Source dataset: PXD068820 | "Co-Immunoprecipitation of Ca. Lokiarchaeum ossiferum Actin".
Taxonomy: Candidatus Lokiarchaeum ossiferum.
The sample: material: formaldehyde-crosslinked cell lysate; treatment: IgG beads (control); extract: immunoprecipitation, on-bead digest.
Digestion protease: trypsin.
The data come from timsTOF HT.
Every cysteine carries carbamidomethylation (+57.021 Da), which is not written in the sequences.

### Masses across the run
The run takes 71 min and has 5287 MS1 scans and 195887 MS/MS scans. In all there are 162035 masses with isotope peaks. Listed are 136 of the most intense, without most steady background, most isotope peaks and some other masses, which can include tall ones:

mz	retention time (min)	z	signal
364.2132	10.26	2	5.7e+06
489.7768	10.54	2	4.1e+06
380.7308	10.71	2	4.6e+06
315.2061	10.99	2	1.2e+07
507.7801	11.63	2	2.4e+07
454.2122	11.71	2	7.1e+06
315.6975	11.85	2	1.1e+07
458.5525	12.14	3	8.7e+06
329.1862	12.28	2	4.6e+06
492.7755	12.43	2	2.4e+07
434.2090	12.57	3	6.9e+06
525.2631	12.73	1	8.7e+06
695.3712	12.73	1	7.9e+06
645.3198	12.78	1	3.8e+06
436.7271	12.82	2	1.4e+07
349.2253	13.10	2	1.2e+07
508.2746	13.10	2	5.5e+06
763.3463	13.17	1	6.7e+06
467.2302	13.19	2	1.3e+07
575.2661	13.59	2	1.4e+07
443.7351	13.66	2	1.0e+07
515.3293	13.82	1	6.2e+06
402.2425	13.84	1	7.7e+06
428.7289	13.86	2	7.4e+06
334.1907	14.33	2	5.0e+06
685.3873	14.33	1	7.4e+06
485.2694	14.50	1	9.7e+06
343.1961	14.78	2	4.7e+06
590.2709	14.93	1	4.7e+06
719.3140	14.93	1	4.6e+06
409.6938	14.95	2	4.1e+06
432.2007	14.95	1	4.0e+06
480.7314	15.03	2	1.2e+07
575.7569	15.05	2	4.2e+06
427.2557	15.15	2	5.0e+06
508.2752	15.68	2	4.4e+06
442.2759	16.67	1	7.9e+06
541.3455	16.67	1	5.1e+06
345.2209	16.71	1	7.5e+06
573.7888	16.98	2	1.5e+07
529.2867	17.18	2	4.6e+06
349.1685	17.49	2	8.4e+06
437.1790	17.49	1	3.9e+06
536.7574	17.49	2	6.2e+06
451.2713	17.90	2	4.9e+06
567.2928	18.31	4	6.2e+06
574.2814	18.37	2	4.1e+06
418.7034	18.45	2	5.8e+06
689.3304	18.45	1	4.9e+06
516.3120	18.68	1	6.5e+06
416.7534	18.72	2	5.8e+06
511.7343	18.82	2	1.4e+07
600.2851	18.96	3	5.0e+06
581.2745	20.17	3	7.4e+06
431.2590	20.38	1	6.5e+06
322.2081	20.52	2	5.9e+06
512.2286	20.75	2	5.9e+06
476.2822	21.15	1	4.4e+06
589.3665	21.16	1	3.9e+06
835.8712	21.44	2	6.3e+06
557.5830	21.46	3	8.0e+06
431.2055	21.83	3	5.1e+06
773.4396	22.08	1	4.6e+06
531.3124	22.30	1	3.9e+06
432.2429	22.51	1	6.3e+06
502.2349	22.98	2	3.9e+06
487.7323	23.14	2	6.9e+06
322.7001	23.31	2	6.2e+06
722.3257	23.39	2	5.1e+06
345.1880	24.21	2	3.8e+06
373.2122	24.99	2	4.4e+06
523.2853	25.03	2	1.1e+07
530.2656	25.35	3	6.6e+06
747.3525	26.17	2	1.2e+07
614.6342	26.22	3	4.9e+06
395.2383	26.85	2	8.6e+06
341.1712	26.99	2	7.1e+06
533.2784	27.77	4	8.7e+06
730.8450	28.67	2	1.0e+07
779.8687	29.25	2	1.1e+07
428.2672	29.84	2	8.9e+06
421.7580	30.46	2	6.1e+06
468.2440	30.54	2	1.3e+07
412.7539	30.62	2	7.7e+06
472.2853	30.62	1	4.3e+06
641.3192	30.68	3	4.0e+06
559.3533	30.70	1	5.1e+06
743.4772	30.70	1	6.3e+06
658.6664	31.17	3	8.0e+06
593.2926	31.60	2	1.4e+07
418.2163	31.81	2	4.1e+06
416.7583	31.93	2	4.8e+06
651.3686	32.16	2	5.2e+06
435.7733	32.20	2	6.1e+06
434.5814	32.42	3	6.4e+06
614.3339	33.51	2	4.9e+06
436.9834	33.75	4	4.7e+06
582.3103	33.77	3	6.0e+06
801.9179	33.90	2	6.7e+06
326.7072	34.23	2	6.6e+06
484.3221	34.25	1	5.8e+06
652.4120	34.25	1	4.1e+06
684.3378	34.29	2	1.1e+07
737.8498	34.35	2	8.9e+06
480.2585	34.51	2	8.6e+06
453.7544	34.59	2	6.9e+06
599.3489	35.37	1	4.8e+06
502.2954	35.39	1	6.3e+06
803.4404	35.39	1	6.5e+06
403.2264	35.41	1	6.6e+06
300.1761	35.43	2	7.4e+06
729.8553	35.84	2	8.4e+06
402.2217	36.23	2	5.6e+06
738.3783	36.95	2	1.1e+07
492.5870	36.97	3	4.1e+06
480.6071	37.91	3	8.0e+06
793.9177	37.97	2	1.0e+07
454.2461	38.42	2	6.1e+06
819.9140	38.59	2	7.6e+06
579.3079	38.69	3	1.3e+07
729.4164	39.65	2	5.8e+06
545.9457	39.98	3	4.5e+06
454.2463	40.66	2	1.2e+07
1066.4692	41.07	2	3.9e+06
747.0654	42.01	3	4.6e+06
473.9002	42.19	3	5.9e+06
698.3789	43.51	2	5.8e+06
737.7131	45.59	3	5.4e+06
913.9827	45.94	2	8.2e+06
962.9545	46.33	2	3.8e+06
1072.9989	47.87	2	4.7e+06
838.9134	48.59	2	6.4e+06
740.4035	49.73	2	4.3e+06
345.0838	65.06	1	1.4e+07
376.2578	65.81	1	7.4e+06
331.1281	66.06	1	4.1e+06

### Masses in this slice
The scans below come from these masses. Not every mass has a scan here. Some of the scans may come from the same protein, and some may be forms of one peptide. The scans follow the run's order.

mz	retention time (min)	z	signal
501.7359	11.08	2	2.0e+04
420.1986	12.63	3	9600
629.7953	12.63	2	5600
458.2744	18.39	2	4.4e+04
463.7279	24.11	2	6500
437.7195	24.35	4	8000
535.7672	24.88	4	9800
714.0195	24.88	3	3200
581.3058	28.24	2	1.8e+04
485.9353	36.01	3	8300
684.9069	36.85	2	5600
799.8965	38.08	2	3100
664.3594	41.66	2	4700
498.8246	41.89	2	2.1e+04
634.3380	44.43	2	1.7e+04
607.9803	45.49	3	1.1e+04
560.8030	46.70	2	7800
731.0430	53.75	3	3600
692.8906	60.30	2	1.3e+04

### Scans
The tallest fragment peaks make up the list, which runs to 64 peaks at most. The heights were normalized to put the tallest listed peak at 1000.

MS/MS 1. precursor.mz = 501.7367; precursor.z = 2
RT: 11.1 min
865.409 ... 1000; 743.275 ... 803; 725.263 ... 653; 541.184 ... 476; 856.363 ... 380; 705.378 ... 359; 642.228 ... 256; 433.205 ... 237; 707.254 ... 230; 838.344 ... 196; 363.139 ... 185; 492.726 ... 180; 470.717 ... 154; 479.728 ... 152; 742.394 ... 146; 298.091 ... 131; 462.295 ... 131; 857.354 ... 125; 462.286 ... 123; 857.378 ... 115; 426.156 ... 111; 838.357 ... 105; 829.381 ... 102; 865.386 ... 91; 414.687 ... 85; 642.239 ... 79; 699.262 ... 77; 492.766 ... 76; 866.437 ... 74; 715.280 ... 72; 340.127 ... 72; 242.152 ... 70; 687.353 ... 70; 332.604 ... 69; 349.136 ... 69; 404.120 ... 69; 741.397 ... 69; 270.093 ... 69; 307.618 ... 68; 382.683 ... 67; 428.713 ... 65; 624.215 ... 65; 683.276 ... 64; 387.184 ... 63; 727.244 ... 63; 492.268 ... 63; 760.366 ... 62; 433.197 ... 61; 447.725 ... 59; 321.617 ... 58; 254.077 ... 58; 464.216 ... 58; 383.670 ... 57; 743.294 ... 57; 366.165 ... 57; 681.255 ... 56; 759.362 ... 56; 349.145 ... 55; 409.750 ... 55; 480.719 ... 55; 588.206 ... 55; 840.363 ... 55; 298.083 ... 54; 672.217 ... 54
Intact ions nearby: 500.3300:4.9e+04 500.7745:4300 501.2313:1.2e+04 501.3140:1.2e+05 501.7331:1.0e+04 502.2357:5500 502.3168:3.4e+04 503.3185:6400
Putative peptide: HCQDTTIK
Reliability: very strong
Fragment ions: 298.091 b(2), 321.617 b(5)^2, 363.139 b(6)-H2O^2, 404.120 CQD internal, 426.156 b(3), 433.205 y(7)^2, 462.295 y(4), 492.726 precursor-H2O^2, 541.184 b(4), 624.215 b(5)-H2O, 642.228 b(5), 705.378 y(6), 715.280 a(6), 725.263 b(6)-H2O, 743.275 b(6), 838.357 b(7)-H2O, 856.363 b(7), 865.409 y(7)

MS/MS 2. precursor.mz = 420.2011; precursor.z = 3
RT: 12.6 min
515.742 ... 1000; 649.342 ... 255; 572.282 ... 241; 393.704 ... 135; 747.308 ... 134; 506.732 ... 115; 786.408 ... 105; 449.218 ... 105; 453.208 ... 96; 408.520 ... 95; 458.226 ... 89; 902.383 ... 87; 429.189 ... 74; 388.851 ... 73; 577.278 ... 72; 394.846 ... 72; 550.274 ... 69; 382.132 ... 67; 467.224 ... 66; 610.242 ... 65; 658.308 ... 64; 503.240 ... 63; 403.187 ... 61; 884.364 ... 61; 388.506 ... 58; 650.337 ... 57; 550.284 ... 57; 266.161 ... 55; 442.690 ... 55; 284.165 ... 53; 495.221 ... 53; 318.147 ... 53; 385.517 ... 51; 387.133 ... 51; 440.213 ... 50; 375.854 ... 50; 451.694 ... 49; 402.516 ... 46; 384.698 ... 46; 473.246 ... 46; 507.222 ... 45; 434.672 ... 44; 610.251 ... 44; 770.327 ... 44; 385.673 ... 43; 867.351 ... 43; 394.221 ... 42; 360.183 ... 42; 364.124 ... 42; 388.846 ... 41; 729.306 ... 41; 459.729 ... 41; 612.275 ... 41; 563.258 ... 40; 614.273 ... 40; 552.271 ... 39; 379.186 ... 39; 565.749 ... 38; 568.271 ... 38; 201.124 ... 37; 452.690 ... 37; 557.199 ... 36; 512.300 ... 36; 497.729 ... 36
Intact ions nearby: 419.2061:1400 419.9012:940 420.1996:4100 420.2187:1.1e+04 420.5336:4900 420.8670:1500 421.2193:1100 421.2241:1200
Putative peptide: DLDEHVEHHK
Reliability: very strong
Fragment ions: 201.124 a(2), 266.161 y(2)-H2O, 384.698 y(6)-H2O^2, 393.704 y(6)^2, 449.218 y(7)-H2O^2, 458.226 y(7)^2, 495.221 LDEH internal, 503.240 HVEH internal, 506.732 y(8)-H2O^2, 507.222 y(8)-NH3^2, 515.742 y(8)^2, 550.274 y(4), 572.282 y(9)^2, 610.242 b(5), 649.342 y(5), 786.408 y(6)

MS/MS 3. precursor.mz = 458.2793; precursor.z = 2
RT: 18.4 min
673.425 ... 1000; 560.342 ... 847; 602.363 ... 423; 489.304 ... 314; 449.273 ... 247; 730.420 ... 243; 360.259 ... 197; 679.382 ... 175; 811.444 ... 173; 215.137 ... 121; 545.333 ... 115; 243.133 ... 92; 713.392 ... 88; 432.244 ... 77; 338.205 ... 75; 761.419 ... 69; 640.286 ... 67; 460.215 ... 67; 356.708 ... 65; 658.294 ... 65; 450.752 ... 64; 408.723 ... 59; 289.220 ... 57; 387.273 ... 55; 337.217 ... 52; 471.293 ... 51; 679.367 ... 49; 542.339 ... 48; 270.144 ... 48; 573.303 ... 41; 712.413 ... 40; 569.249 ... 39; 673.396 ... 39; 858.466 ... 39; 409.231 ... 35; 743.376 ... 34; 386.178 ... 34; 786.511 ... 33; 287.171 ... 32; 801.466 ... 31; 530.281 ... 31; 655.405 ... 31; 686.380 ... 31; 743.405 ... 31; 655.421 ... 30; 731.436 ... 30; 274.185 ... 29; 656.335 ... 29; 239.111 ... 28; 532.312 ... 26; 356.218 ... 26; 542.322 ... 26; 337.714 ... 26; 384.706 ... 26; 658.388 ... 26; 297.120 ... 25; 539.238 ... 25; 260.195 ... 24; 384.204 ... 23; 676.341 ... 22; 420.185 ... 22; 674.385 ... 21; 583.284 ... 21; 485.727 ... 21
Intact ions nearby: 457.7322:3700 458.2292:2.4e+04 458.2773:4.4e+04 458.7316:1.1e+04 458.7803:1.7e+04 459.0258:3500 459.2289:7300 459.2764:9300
Putative peptide: EILAQTLK
Reliability: moderate
Fragment ions: 215.137 a(2), 243.133 b(2), 260.195 y(2), 337.217 y(6)^2, 338.205 b(3)-H2O, 356.218 b(3), 449.273 precursor-H2O^2, 471.293 y(4)-H2O, 489.304 y(4), 542.322 y(5)-H2O, 560.342 y(5), 655.421 y(6)-H2O, 673.425 y(6), 786.511 y(7)

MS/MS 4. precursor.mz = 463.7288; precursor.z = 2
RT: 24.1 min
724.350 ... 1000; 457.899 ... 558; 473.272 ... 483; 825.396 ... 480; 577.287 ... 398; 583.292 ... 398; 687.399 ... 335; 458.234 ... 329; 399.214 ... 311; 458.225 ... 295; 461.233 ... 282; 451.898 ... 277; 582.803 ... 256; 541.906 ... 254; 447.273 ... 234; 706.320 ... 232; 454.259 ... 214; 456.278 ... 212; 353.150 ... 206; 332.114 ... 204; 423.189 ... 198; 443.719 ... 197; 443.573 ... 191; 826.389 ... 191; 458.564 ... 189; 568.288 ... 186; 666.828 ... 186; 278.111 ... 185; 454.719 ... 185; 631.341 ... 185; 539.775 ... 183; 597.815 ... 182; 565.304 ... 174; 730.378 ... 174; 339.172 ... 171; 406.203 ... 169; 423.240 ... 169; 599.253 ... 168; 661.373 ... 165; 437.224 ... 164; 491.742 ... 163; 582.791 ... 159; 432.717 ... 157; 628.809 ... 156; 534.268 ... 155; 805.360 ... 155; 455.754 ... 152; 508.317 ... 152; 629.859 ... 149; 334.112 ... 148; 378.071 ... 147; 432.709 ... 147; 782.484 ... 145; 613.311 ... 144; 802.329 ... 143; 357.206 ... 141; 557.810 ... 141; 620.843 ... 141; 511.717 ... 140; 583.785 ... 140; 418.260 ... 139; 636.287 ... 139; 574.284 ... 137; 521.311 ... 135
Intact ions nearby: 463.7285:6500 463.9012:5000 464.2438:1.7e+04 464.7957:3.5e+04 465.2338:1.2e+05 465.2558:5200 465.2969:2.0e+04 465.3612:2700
Putative peptide: TTFSDEVK
Reliability: strong
Fragment ions: 357.206 y(3)-H2O, 454.719 precursor-H2O^2, 577.287 y(5), 724.350 y(6), 825.396 y(7)

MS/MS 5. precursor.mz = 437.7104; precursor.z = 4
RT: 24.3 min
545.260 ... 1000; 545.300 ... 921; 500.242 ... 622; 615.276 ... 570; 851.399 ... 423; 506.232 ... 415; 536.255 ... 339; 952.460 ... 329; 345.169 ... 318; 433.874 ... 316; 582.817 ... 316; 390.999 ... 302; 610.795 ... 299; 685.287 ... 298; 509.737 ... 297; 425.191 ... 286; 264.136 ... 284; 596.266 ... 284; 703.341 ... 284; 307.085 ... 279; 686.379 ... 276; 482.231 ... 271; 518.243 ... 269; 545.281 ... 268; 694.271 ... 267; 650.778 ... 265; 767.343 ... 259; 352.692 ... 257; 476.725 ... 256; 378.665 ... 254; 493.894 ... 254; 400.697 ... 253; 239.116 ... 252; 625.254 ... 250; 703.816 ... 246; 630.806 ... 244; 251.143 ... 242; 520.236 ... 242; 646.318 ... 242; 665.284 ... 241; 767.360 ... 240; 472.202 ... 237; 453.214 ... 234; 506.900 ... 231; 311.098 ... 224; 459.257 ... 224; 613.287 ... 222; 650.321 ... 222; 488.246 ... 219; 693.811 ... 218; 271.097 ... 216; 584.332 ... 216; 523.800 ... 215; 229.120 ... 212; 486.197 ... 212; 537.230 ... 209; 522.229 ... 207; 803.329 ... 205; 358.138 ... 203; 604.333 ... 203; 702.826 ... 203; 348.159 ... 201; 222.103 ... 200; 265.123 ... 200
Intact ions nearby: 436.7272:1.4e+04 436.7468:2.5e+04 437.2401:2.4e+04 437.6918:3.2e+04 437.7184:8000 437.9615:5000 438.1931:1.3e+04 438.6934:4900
Putative peptide: TLESDLHTHVDTHDK
Reliability: very strong
Fragment ions: 476.725 y(8)^2, 482.231 y(4)-H2O, 500.242 y(4), 536.255 y(9)-H2O^2, 545.260 y(9)^2, 615.276 y(5), 693.811 y(12)-H2O^2, 702.826 y(12)^2, 767.343 y(13)^2, 851.399 y(7), 952.460 y(8)

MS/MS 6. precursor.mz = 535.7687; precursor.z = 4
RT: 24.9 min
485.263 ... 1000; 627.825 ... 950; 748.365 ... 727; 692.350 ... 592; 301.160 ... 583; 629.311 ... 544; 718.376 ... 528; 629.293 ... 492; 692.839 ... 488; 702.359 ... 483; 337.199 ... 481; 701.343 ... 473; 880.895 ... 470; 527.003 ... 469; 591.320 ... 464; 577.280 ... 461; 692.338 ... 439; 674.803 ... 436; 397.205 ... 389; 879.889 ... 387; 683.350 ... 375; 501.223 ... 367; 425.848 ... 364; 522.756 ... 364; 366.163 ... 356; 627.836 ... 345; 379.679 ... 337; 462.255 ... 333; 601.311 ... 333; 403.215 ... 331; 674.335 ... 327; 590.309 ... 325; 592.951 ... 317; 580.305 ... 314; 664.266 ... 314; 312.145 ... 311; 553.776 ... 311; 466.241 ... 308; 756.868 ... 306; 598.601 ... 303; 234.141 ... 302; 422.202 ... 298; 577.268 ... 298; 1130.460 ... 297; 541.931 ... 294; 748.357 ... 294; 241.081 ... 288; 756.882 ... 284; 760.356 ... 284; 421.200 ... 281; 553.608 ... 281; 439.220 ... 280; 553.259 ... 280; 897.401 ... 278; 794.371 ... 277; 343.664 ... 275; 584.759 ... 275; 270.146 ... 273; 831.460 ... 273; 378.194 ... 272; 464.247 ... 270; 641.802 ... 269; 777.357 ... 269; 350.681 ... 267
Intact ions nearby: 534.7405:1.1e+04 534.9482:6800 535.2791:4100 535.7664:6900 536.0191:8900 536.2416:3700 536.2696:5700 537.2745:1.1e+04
Putative peptide: HKAEYQENATHLQQDLSK
Reliability: very strong
Fragment ions: 234.141 y(2), 337.199 b(3), 350.681 y(6)-H2O^2, 462.255 y(4), 466.241 b(4), 590.309 y(5), 598.601 b(15)^3, 601.311 a(5), 627.825 y(11)^2, 629.311 b(5), 683.350 y(12)-H2O^2, 692.350 y(12)^2, 701.343 y(6)-NH3, 718.376 y(6), 831.460 y(7), 897.401 b(15)^2

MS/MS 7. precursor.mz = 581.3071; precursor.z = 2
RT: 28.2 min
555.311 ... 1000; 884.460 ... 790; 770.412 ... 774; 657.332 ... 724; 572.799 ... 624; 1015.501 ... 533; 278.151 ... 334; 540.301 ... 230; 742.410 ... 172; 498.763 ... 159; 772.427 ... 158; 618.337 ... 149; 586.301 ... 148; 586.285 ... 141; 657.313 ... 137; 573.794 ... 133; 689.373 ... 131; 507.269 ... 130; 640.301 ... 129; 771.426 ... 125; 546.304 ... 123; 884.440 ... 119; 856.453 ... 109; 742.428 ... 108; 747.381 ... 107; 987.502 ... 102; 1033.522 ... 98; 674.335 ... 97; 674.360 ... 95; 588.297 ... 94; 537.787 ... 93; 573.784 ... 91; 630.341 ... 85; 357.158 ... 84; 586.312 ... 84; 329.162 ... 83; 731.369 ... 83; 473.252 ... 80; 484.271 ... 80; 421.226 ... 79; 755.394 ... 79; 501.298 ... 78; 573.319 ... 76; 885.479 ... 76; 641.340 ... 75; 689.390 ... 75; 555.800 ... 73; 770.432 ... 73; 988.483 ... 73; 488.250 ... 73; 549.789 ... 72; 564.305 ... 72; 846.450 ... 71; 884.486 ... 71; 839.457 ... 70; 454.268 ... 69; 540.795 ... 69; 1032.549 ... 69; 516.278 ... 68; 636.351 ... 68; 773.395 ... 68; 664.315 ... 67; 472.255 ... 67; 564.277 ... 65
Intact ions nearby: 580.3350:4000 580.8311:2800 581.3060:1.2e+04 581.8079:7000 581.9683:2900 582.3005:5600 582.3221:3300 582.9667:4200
Putative peptide: RDSLNALNMK
Reliability: very strong
Fragment ions: 278.151 y(2), 472.255 b(4), 488.250 y(4)-NH3, 572.799 precursor-NH3^2, 586.301 b(5), 640.301 b(6)-NH3, 657.332 b(6), 770.412 b(7), 884.460 b(8), 987.502 y(9)-H2O, 988.483 y(9)-NH3, 1015.501 b(9)

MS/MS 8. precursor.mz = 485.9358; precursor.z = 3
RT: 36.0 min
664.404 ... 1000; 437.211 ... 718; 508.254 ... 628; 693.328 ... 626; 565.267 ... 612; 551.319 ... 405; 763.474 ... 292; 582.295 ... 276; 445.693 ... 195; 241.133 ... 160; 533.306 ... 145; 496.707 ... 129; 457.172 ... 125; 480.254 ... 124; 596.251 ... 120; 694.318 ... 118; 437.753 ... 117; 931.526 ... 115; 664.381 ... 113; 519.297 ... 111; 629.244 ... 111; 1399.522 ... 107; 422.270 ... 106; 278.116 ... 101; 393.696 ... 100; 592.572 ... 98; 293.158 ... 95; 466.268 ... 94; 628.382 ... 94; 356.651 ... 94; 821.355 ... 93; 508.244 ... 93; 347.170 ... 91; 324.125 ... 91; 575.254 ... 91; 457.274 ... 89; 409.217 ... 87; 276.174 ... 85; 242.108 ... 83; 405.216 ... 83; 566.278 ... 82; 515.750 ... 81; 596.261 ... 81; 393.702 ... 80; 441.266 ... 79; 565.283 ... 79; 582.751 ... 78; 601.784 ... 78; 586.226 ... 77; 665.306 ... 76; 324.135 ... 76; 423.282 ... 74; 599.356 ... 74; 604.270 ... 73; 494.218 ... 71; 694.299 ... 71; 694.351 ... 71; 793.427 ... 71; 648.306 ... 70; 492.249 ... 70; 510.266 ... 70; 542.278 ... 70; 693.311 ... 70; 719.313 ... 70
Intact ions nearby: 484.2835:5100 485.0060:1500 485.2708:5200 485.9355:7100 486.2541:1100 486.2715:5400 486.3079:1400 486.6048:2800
Putative peptide: HADLAGQVLEFKK
Reliability: very strong
Fragment ions: 324.135 b(3), 347.170 b(7)^2, 405.216 EFK internal, 409.217 a(4), 422.270 y(3), 437.211 b(4), 437.753 y(7)-NH3^2, 466.268 y(8)-NH3^2, 480.254 precursor-NH3^3, 508.254 b(5), 533.306 y(4)-H2O, 551.319 y(4), 565.267 b(6), 582.295 b(11)-H2O^2, 664.404 y(5), 693.328 b(7), 763.474 y(6), 931.526 y(8)-NH3

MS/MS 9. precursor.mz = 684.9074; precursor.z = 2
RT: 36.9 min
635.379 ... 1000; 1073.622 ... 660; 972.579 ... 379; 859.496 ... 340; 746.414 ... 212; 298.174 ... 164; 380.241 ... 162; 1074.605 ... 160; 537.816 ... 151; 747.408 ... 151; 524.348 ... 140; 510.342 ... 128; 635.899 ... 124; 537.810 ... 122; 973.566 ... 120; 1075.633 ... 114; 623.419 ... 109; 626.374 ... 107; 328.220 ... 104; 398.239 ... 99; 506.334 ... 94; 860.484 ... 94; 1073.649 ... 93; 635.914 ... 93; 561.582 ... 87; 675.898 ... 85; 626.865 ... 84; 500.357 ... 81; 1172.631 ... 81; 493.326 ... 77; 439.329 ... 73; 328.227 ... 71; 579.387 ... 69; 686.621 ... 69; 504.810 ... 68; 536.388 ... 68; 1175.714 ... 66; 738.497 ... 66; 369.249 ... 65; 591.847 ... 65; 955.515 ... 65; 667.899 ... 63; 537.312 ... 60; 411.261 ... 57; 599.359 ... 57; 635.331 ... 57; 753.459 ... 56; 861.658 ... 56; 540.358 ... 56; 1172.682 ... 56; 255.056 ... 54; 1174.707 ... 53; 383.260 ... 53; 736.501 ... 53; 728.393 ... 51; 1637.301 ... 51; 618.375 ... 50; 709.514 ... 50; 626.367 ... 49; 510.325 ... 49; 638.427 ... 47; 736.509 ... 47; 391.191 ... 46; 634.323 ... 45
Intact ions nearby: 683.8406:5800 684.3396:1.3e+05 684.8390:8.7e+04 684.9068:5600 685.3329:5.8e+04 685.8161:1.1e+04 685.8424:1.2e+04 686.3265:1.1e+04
Putative peptide: VPVTILINKEDK
Reliability: very strong
Fragment ions: 328.227 TIL internal, 391.191 y(3), 411.261 PVTI internal, 510.325 b(5), 524.348 PVTIL internal, 537.312 y(9)^2, 623.419 b(6), 626.367 y(11)-H2O^2, 626.865 y(11)-NH3^2, 635.379 y(11)^2, 675.898 precursor-H2O^2, 728.393 y(6)-H2O, 736.501 b(7), 746.414 y(6), 859.496 y(7), 972.579 y(8), 1073.622 y(9), 1172.682 y(10)

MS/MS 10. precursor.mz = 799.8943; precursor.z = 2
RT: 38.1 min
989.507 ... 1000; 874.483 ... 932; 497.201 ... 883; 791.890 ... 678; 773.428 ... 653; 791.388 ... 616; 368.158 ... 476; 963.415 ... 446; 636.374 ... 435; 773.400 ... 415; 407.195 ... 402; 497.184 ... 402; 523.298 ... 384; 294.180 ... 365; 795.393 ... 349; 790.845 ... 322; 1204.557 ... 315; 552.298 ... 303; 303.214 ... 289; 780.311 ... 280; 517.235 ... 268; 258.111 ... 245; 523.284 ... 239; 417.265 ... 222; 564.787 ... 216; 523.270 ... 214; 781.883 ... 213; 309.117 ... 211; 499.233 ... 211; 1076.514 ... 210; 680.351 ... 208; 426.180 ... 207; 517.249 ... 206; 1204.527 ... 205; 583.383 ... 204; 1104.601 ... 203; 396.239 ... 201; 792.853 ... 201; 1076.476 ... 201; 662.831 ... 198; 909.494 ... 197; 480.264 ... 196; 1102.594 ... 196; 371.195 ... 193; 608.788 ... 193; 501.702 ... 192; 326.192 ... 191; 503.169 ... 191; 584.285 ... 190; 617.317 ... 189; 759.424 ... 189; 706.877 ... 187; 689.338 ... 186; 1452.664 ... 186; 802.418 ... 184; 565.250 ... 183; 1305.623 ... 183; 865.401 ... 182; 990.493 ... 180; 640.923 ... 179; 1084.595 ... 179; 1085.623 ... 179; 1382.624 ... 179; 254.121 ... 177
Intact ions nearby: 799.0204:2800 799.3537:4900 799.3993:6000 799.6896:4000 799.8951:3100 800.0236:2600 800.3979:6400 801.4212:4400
Putative peptide: [Gln->pyro-Glu]-QQQEIDTHIQTFK
Reliability: very strong
Fragment ions: 258.111 QE internal, 294.180 y(2), 368.158 b(3), 371.195 QEI internal, 497.201 b(4), 523.284 y(4), 636.374 y(5), 680.351 y(11)^2, 773.428 y(6), 791.388 precursor-NH3^2, 791.890 precursor-NH3^2 M+1, 874.483 y(7), 963.415 b(8), 989.507 y(8), 1076.514 b(9), 1084.595 y(9)-H2O, 1102.594 y(9), 1204.557 b(10), 1305.623 b(11), 1452.664 b(12)

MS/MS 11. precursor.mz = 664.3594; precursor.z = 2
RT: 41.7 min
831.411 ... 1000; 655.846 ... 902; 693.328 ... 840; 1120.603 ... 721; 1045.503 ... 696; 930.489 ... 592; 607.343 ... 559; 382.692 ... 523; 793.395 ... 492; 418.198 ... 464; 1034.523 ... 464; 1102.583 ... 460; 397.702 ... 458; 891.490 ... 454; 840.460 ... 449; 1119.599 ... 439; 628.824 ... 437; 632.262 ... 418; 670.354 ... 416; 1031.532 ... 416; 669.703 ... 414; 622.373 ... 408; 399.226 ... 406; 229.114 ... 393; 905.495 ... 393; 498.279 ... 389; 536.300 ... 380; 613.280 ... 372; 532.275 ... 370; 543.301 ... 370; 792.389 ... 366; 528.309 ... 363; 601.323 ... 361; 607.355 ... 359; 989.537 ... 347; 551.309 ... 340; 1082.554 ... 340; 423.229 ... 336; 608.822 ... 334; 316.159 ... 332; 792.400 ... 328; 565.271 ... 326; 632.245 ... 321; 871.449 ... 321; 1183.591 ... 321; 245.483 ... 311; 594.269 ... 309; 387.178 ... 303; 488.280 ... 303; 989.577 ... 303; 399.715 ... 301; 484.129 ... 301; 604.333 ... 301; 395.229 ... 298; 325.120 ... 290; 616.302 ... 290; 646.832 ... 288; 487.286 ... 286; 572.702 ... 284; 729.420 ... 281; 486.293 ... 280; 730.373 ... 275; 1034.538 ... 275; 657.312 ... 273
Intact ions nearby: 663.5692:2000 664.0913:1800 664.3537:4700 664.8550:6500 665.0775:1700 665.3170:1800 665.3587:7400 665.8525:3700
Putative peptide: HADLAGQVLEFK
Reliability: very strong
Fragment ions: 536.300 y(4), 565.271 b(6), 655.846 precursor-NH3^2, 693.328 b(7), 792.400 b(8), 891.490 y(8), 1034.523 b(10), 1102.583 y(10)-NH3, 1119.599 y(10)

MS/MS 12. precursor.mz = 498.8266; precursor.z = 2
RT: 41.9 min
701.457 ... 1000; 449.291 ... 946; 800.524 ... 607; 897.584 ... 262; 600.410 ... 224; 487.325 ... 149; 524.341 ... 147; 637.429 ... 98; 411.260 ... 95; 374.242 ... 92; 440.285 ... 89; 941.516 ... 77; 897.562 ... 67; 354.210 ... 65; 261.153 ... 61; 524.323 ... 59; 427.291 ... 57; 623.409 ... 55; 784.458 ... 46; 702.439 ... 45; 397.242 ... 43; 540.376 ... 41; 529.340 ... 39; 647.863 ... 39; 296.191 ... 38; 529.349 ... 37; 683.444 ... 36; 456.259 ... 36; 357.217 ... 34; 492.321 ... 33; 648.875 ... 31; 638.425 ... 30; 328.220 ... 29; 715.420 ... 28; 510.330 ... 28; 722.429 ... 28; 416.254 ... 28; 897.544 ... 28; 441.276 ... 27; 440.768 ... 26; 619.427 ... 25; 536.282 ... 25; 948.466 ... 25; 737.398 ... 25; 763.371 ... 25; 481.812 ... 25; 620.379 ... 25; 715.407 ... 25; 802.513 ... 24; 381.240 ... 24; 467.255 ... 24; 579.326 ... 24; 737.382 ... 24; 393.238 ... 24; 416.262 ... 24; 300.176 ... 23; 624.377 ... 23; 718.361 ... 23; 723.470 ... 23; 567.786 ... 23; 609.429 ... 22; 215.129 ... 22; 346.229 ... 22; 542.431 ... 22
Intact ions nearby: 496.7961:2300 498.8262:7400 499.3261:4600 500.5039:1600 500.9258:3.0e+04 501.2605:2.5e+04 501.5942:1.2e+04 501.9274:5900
Against scan 9, the neutral mass is about 372.16 Da lighter. Shared peaks include that scan's b(5) and b(6). Moved by the same mass, divided by the ion's charge: that scan's y(7) to 487.325 (y(4) here), y(8) to 600.410 (y(5) here), y(9) to 701.457 (y(6) here), y(10) to 800.524 (y(7) here), y(11)^2 to 449.291 (y(8)^2 here).
Putative peptide: VPVTILINK
Reliability: very strong
Fragment ions: 261.153 y(2), 357.217 y(3)-NH3, 374.242 y(3), 397.242 b(4), 411.260 PVTI internal, 427.291 VTIL internal, 440.285 y(8)-H2O^2, 449.291 y(8)^2, 487.325 y(4), 492.321 b(5)-H2O, 510.330 b(5), 600.410 y(5), 623.409 b(6), 637.429 PVTILI internal, 683.444 y(6)-H2O, 701.457 y(6), 800.524 y(7), 897.584 y(8)

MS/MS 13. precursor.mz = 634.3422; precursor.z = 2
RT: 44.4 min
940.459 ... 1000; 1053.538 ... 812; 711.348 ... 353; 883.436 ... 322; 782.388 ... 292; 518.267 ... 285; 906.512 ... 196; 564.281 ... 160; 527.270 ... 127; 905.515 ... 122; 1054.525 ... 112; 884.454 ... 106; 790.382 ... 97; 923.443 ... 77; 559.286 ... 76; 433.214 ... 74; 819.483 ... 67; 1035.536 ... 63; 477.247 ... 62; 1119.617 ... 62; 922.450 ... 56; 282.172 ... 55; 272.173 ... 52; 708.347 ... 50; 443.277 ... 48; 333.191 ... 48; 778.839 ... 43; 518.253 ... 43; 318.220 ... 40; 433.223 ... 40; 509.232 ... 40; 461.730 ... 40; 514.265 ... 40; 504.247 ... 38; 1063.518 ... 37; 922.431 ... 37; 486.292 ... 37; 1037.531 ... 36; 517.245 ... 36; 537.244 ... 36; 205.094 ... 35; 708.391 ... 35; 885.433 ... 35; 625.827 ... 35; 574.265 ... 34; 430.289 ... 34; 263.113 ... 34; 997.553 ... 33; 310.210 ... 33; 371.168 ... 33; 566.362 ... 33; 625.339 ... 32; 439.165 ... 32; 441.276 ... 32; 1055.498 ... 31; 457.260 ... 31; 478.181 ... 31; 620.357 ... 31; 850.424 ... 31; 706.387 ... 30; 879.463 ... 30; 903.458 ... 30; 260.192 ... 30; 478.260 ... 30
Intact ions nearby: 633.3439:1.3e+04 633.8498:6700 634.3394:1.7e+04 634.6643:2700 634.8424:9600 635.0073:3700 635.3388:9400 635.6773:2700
Putative peptide: TIIGTAFSCGIK
Reliability: very strong
Fragment ions: 260.192 y(2), 310.210 b(3)-H2O, 433.214 y(8)-H2O^2, 461.730 y(9)-H2O^2, 477.247 y(4), 486.292 b(5), 518.267 y(10)-H2O^2, 527.270 y(10)^2, 564.281 y(5), 625.339 precursor-H2O^2, 625.827 precursor-NH3^2, 711.348 y(6), 782.388 y(7), 883.436 y(8), 922.450 y(9)-H2O, 923.443 y(9)-NH3, 940.459 y(9), 1035.536 y(10)-H2O, 1053.538 y(10)

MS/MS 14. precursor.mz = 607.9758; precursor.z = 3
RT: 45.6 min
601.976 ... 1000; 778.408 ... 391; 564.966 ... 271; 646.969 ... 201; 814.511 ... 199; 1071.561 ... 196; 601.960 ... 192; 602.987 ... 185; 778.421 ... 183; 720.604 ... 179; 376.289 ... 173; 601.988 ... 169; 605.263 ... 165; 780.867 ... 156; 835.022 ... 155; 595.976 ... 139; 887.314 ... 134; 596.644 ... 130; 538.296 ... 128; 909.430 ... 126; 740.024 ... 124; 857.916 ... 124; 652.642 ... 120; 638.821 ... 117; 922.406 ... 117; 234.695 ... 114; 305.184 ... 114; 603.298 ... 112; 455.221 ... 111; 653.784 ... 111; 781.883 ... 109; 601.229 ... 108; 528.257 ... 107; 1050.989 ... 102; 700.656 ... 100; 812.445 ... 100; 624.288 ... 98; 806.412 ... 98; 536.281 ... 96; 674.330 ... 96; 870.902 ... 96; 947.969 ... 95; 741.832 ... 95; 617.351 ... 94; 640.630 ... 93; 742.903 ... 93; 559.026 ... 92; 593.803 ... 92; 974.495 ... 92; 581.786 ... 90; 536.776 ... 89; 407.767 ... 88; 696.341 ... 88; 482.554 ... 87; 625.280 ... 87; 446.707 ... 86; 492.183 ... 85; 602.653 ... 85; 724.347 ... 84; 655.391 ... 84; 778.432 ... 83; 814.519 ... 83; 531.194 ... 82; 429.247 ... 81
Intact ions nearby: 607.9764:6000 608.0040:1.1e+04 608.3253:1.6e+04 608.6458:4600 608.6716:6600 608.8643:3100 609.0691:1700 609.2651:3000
Putative peptide: EHADGLKPDLEEILDK
Reliability: strong
Fragment ions: 492.183 b(5)-H2O, 536.281 y(9)^2, 564.966 y(15)^3, 601.976 precursor-H2O^3, 603.298 b(11)^2, 605.263 b(6)-H2O, 617.351 y(5), 724.347 b(13)^2, 742.903 y(13)^2, 778.408 y(14)^2, 974.495 y(8), 1071.561 y(9)

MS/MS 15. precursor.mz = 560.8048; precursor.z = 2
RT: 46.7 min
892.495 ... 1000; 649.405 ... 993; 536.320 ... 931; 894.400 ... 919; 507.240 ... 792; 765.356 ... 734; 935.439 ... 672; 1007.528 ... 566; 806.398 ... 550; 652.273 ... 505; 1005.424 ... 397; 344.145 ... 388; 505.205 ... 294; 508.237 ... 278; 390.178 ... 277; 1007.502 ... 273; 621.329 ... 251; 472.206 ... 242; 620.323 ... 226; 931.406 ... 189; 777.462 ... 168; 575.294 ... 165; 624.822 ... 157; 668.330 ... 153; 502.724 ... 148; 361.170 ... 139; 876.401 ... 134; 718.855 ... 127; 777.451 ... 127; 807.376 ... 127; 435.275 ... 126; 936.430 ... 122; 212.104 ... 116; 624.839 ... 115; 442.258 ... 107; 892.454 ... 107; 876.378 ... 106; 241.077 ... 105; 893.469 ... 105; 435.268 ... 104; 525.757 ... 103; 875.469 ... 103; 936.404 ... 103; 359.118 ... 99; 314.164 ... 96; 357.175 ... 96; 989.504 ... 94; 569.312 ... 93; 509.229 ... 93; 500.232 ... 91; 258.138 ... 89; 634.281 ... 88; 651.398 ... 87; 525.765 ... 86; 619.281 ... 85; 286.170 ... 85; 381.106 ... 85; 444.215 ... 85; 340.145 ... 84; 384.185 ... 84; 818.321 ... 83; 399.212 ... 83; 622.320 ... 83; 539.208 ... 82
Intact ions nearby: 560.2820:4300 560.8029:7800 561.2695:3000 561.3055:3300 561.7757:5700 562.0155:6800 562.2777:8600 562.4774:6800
Putative peptide: LDDQITLFR
Reliability: very strong
Fragment ions: 344.145 b(3), 357.175 DQI internal, 359.118 DDQ internal, 435.268 y(3), 472.206 b(4), 536.320 y(4), 649.405 y(5), 668.330 b(6)-H2O, 777.462 y(6), 875.469 y(7)-NH3, 892.495 y(7), 989.504 y(8)-H2O, 1007.528 y(8)

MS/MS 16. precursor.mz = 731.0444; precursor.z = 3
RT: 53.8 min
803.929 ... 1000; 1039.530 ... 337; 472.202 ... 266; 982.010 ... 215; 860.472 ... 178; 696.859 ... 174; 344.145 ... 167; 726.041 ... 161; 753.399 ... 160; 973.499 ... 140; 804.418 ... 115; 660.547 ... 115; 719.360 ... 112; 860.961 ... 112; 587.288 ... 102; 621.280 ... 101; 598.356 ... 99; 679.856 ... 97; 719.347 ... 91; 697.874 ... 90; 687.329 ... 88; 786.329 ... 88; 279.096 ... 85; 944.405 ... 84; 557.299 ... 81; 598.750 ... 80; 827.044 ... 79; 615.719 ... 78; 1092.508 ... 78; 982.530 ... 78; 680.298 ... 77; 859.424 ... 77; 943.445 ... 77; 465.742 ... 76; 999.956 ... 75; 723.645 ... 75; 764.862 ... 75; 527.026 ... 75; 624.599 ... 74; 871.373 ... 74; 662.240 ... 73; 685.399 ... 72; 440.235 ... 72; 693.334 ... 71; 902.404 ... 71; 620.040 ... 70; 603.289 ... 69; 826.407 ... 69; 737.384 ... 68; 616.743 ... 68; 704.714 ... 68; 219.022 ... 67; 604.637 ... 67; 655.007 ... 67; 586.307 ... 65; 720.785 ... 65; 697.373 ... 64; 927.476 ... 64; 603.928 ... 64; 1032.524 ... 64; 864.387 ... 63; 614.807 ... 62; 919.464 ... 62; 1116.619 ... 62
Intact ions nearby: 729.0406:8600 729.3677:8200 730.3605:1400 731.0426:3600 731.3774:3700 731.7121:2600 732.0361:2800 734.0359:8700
Putative peptide: LDDQITLFRQEIDEINTK
Reliability: strong
Fragment ions: 344.145 b(3), 472.202 b(4), 614.807 y(10)-NH3^2, 655.007 y(16)^3, 696.859 y(11)^2, 719.360 y(6), 753.399 y(12)^2, 803.929 y(13)^2, 860.472 y(14)^2, 973.499 y(16)-NH3^2, 982.010 y(16)^2, 1039.530 y(17)^2

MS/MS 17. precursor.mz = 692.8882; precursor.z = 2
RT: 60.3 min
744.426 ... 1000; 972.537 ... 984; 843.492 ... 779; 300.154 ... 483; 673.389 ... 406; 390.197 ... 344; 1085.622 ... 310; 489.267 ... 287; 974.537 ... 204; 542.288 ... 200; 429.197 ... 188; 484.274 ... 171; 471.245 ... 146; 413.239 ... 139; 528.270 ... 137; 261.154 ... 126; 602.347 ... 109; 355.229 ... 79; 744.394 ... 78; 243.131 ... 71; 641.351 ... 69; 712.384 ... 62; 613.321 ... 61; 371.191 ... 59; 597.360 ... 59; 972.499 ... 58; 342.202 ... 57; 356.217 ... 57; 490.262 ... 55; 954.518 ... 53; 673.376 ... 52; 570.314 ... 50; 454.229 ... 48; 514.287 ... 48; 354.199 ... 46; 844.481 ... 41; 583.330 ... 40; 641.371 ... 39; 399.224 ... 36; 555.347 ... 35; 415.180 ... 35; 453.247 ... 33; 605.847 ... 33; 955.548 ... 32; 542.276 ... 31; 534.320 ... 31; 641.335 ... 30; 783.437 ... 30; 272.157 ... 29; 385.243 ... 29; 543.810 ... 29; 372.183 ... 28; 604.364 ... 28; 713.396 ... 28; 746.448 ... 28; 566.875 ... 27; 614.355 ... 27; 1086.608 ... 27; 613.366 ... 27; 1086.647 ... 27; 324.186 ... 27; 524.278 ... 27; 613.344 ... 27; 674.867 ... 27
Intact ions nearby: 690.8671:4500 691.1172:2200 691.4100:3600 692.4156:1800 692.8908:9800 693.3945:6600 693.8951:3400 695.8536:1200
Putative peptide: ADILEVAALVEGGK
Reliability: very strong
Fragment ions: 261.154 y(3), 272.157 a(3), 300.154 b(3), 342.202 DIL internal, 356.217 ILE internal, 371.191 EVAA internal, 372.183 y(4)-H2O, 385.243 a(4), 390.197 y(4), 399.224 LVEG internal, 413.239 b(4), 471.245 DILE internal, 489.267 y(5), 514.287 a(5), 524.278 b(5)-H2O, 542.288 b(5), 602.347 y(6), 641.351 b(6), 673.389 y(7), 712.384 b(7), 744.426 y(8), 843.492 y(9), 954.518 y(10)-H2O, 972.537 y(10), 1085.622 y(11)

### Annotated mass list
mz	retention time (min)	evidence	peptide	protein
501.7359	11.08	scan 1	HCQDTTIK	Transcription regulator TrmB N-terminal domain-containing protein (A0ABY6HQY6)
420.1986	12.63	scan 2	DLDEHVEHHK	Transcription regulator TrmB N-terminal domain-containing protein (A0ABY6HQY6)
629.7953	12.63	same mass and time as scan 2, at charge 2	DLDEHVEHHK	Transcription regulator TrmB N-terminal domain-containing protein (A0ABY6HQY6)
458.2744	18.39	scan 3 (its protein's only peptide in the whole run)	EILAQTLK (uncertain)	Uncharacterized protein (A0ABY6HYV8), if the peptide is right (rests on one peptide)
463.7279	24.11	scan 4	TTFSDEVK	Transcription regulator TrmB N-terminal domain-containing protein (A0ABY6HQY6)
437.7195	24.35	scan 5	TLESDLHTHVDTHDK	Transcription regulator TrmB N-terminal domain-containing protein (A0ABY6HQY6)
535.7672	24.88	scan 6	HKAEYQENATHLQQDLSK	Transcription regulator TrmB N-terminal domain-containing protein (A0ABY6HQY6)
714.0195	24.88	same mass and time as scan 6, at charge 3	HKAEYQENATHLQQDLSK	Transcription regulator TrmB N-terminal domain-containing protein (A0ABY6HQY6)
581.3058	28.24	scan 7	RDSLNALNMK	rpl11
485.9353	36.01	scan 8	HADLAGQVLEFKK	Transcription regulator TrmB N-terminal domain-containing protein (A0ABY6HQY6)
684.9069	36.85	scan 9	VPVTILINKEDK	rpl11
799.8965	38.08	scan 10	[Gln->pyro-Glu]-QQQEIDTHIQTFK	Transcription regulator TrmB N-terminal domain-containing protein (A0ABY6HQY6)
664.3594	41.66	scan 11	HADLAGQVLEFK	Transcription regulator TrmB N-terminal domain-containing protein (A0ABY6HQY6)
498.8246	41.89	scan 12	VPVTILINK	rpl11
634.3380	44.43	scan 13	TIIGTAFSCGIK	rpl11
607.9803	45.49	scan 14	EHADGLKPDLEEILDK	Transcription regulator TrmB N-terminal domain-containing protein (A0ABY6HQY6)
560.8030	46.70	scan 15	LDDQITLFR	Transcription regulator TrmB N-terminal domain-containing protein (A0ABY6HQY6)
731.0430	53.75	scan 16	LDDQITLFRQEIDEINTK	Transcription regulator TrmB N-terminal domain-containing protein (A0ABY6HQY6)
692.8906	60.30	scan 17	ADILEVAALVEGGK	rpl11

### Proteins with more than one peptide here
- Scans 1, 2, 4, 5, 6, 8, 10, 11, 14, 15 and 16: 11 peptides of Transcription regulator TrmB N-terminal domain-containing protein (NEF87_001274, A0ABY6HQY6). These scans cover residues 183-190, 250-264, 375-400, 446-458, 594-601, 771-801 and 840-857 of its 1050 residues.
- Scans 7, 9, 12, 13 and 17: 5 peptides of Large ribosomal subunit protein uL11 (rpl11, A0ABY6HYH7). These scans cover residues 2-15, 52-63, 112-121 and 126-137 of its 164 residues.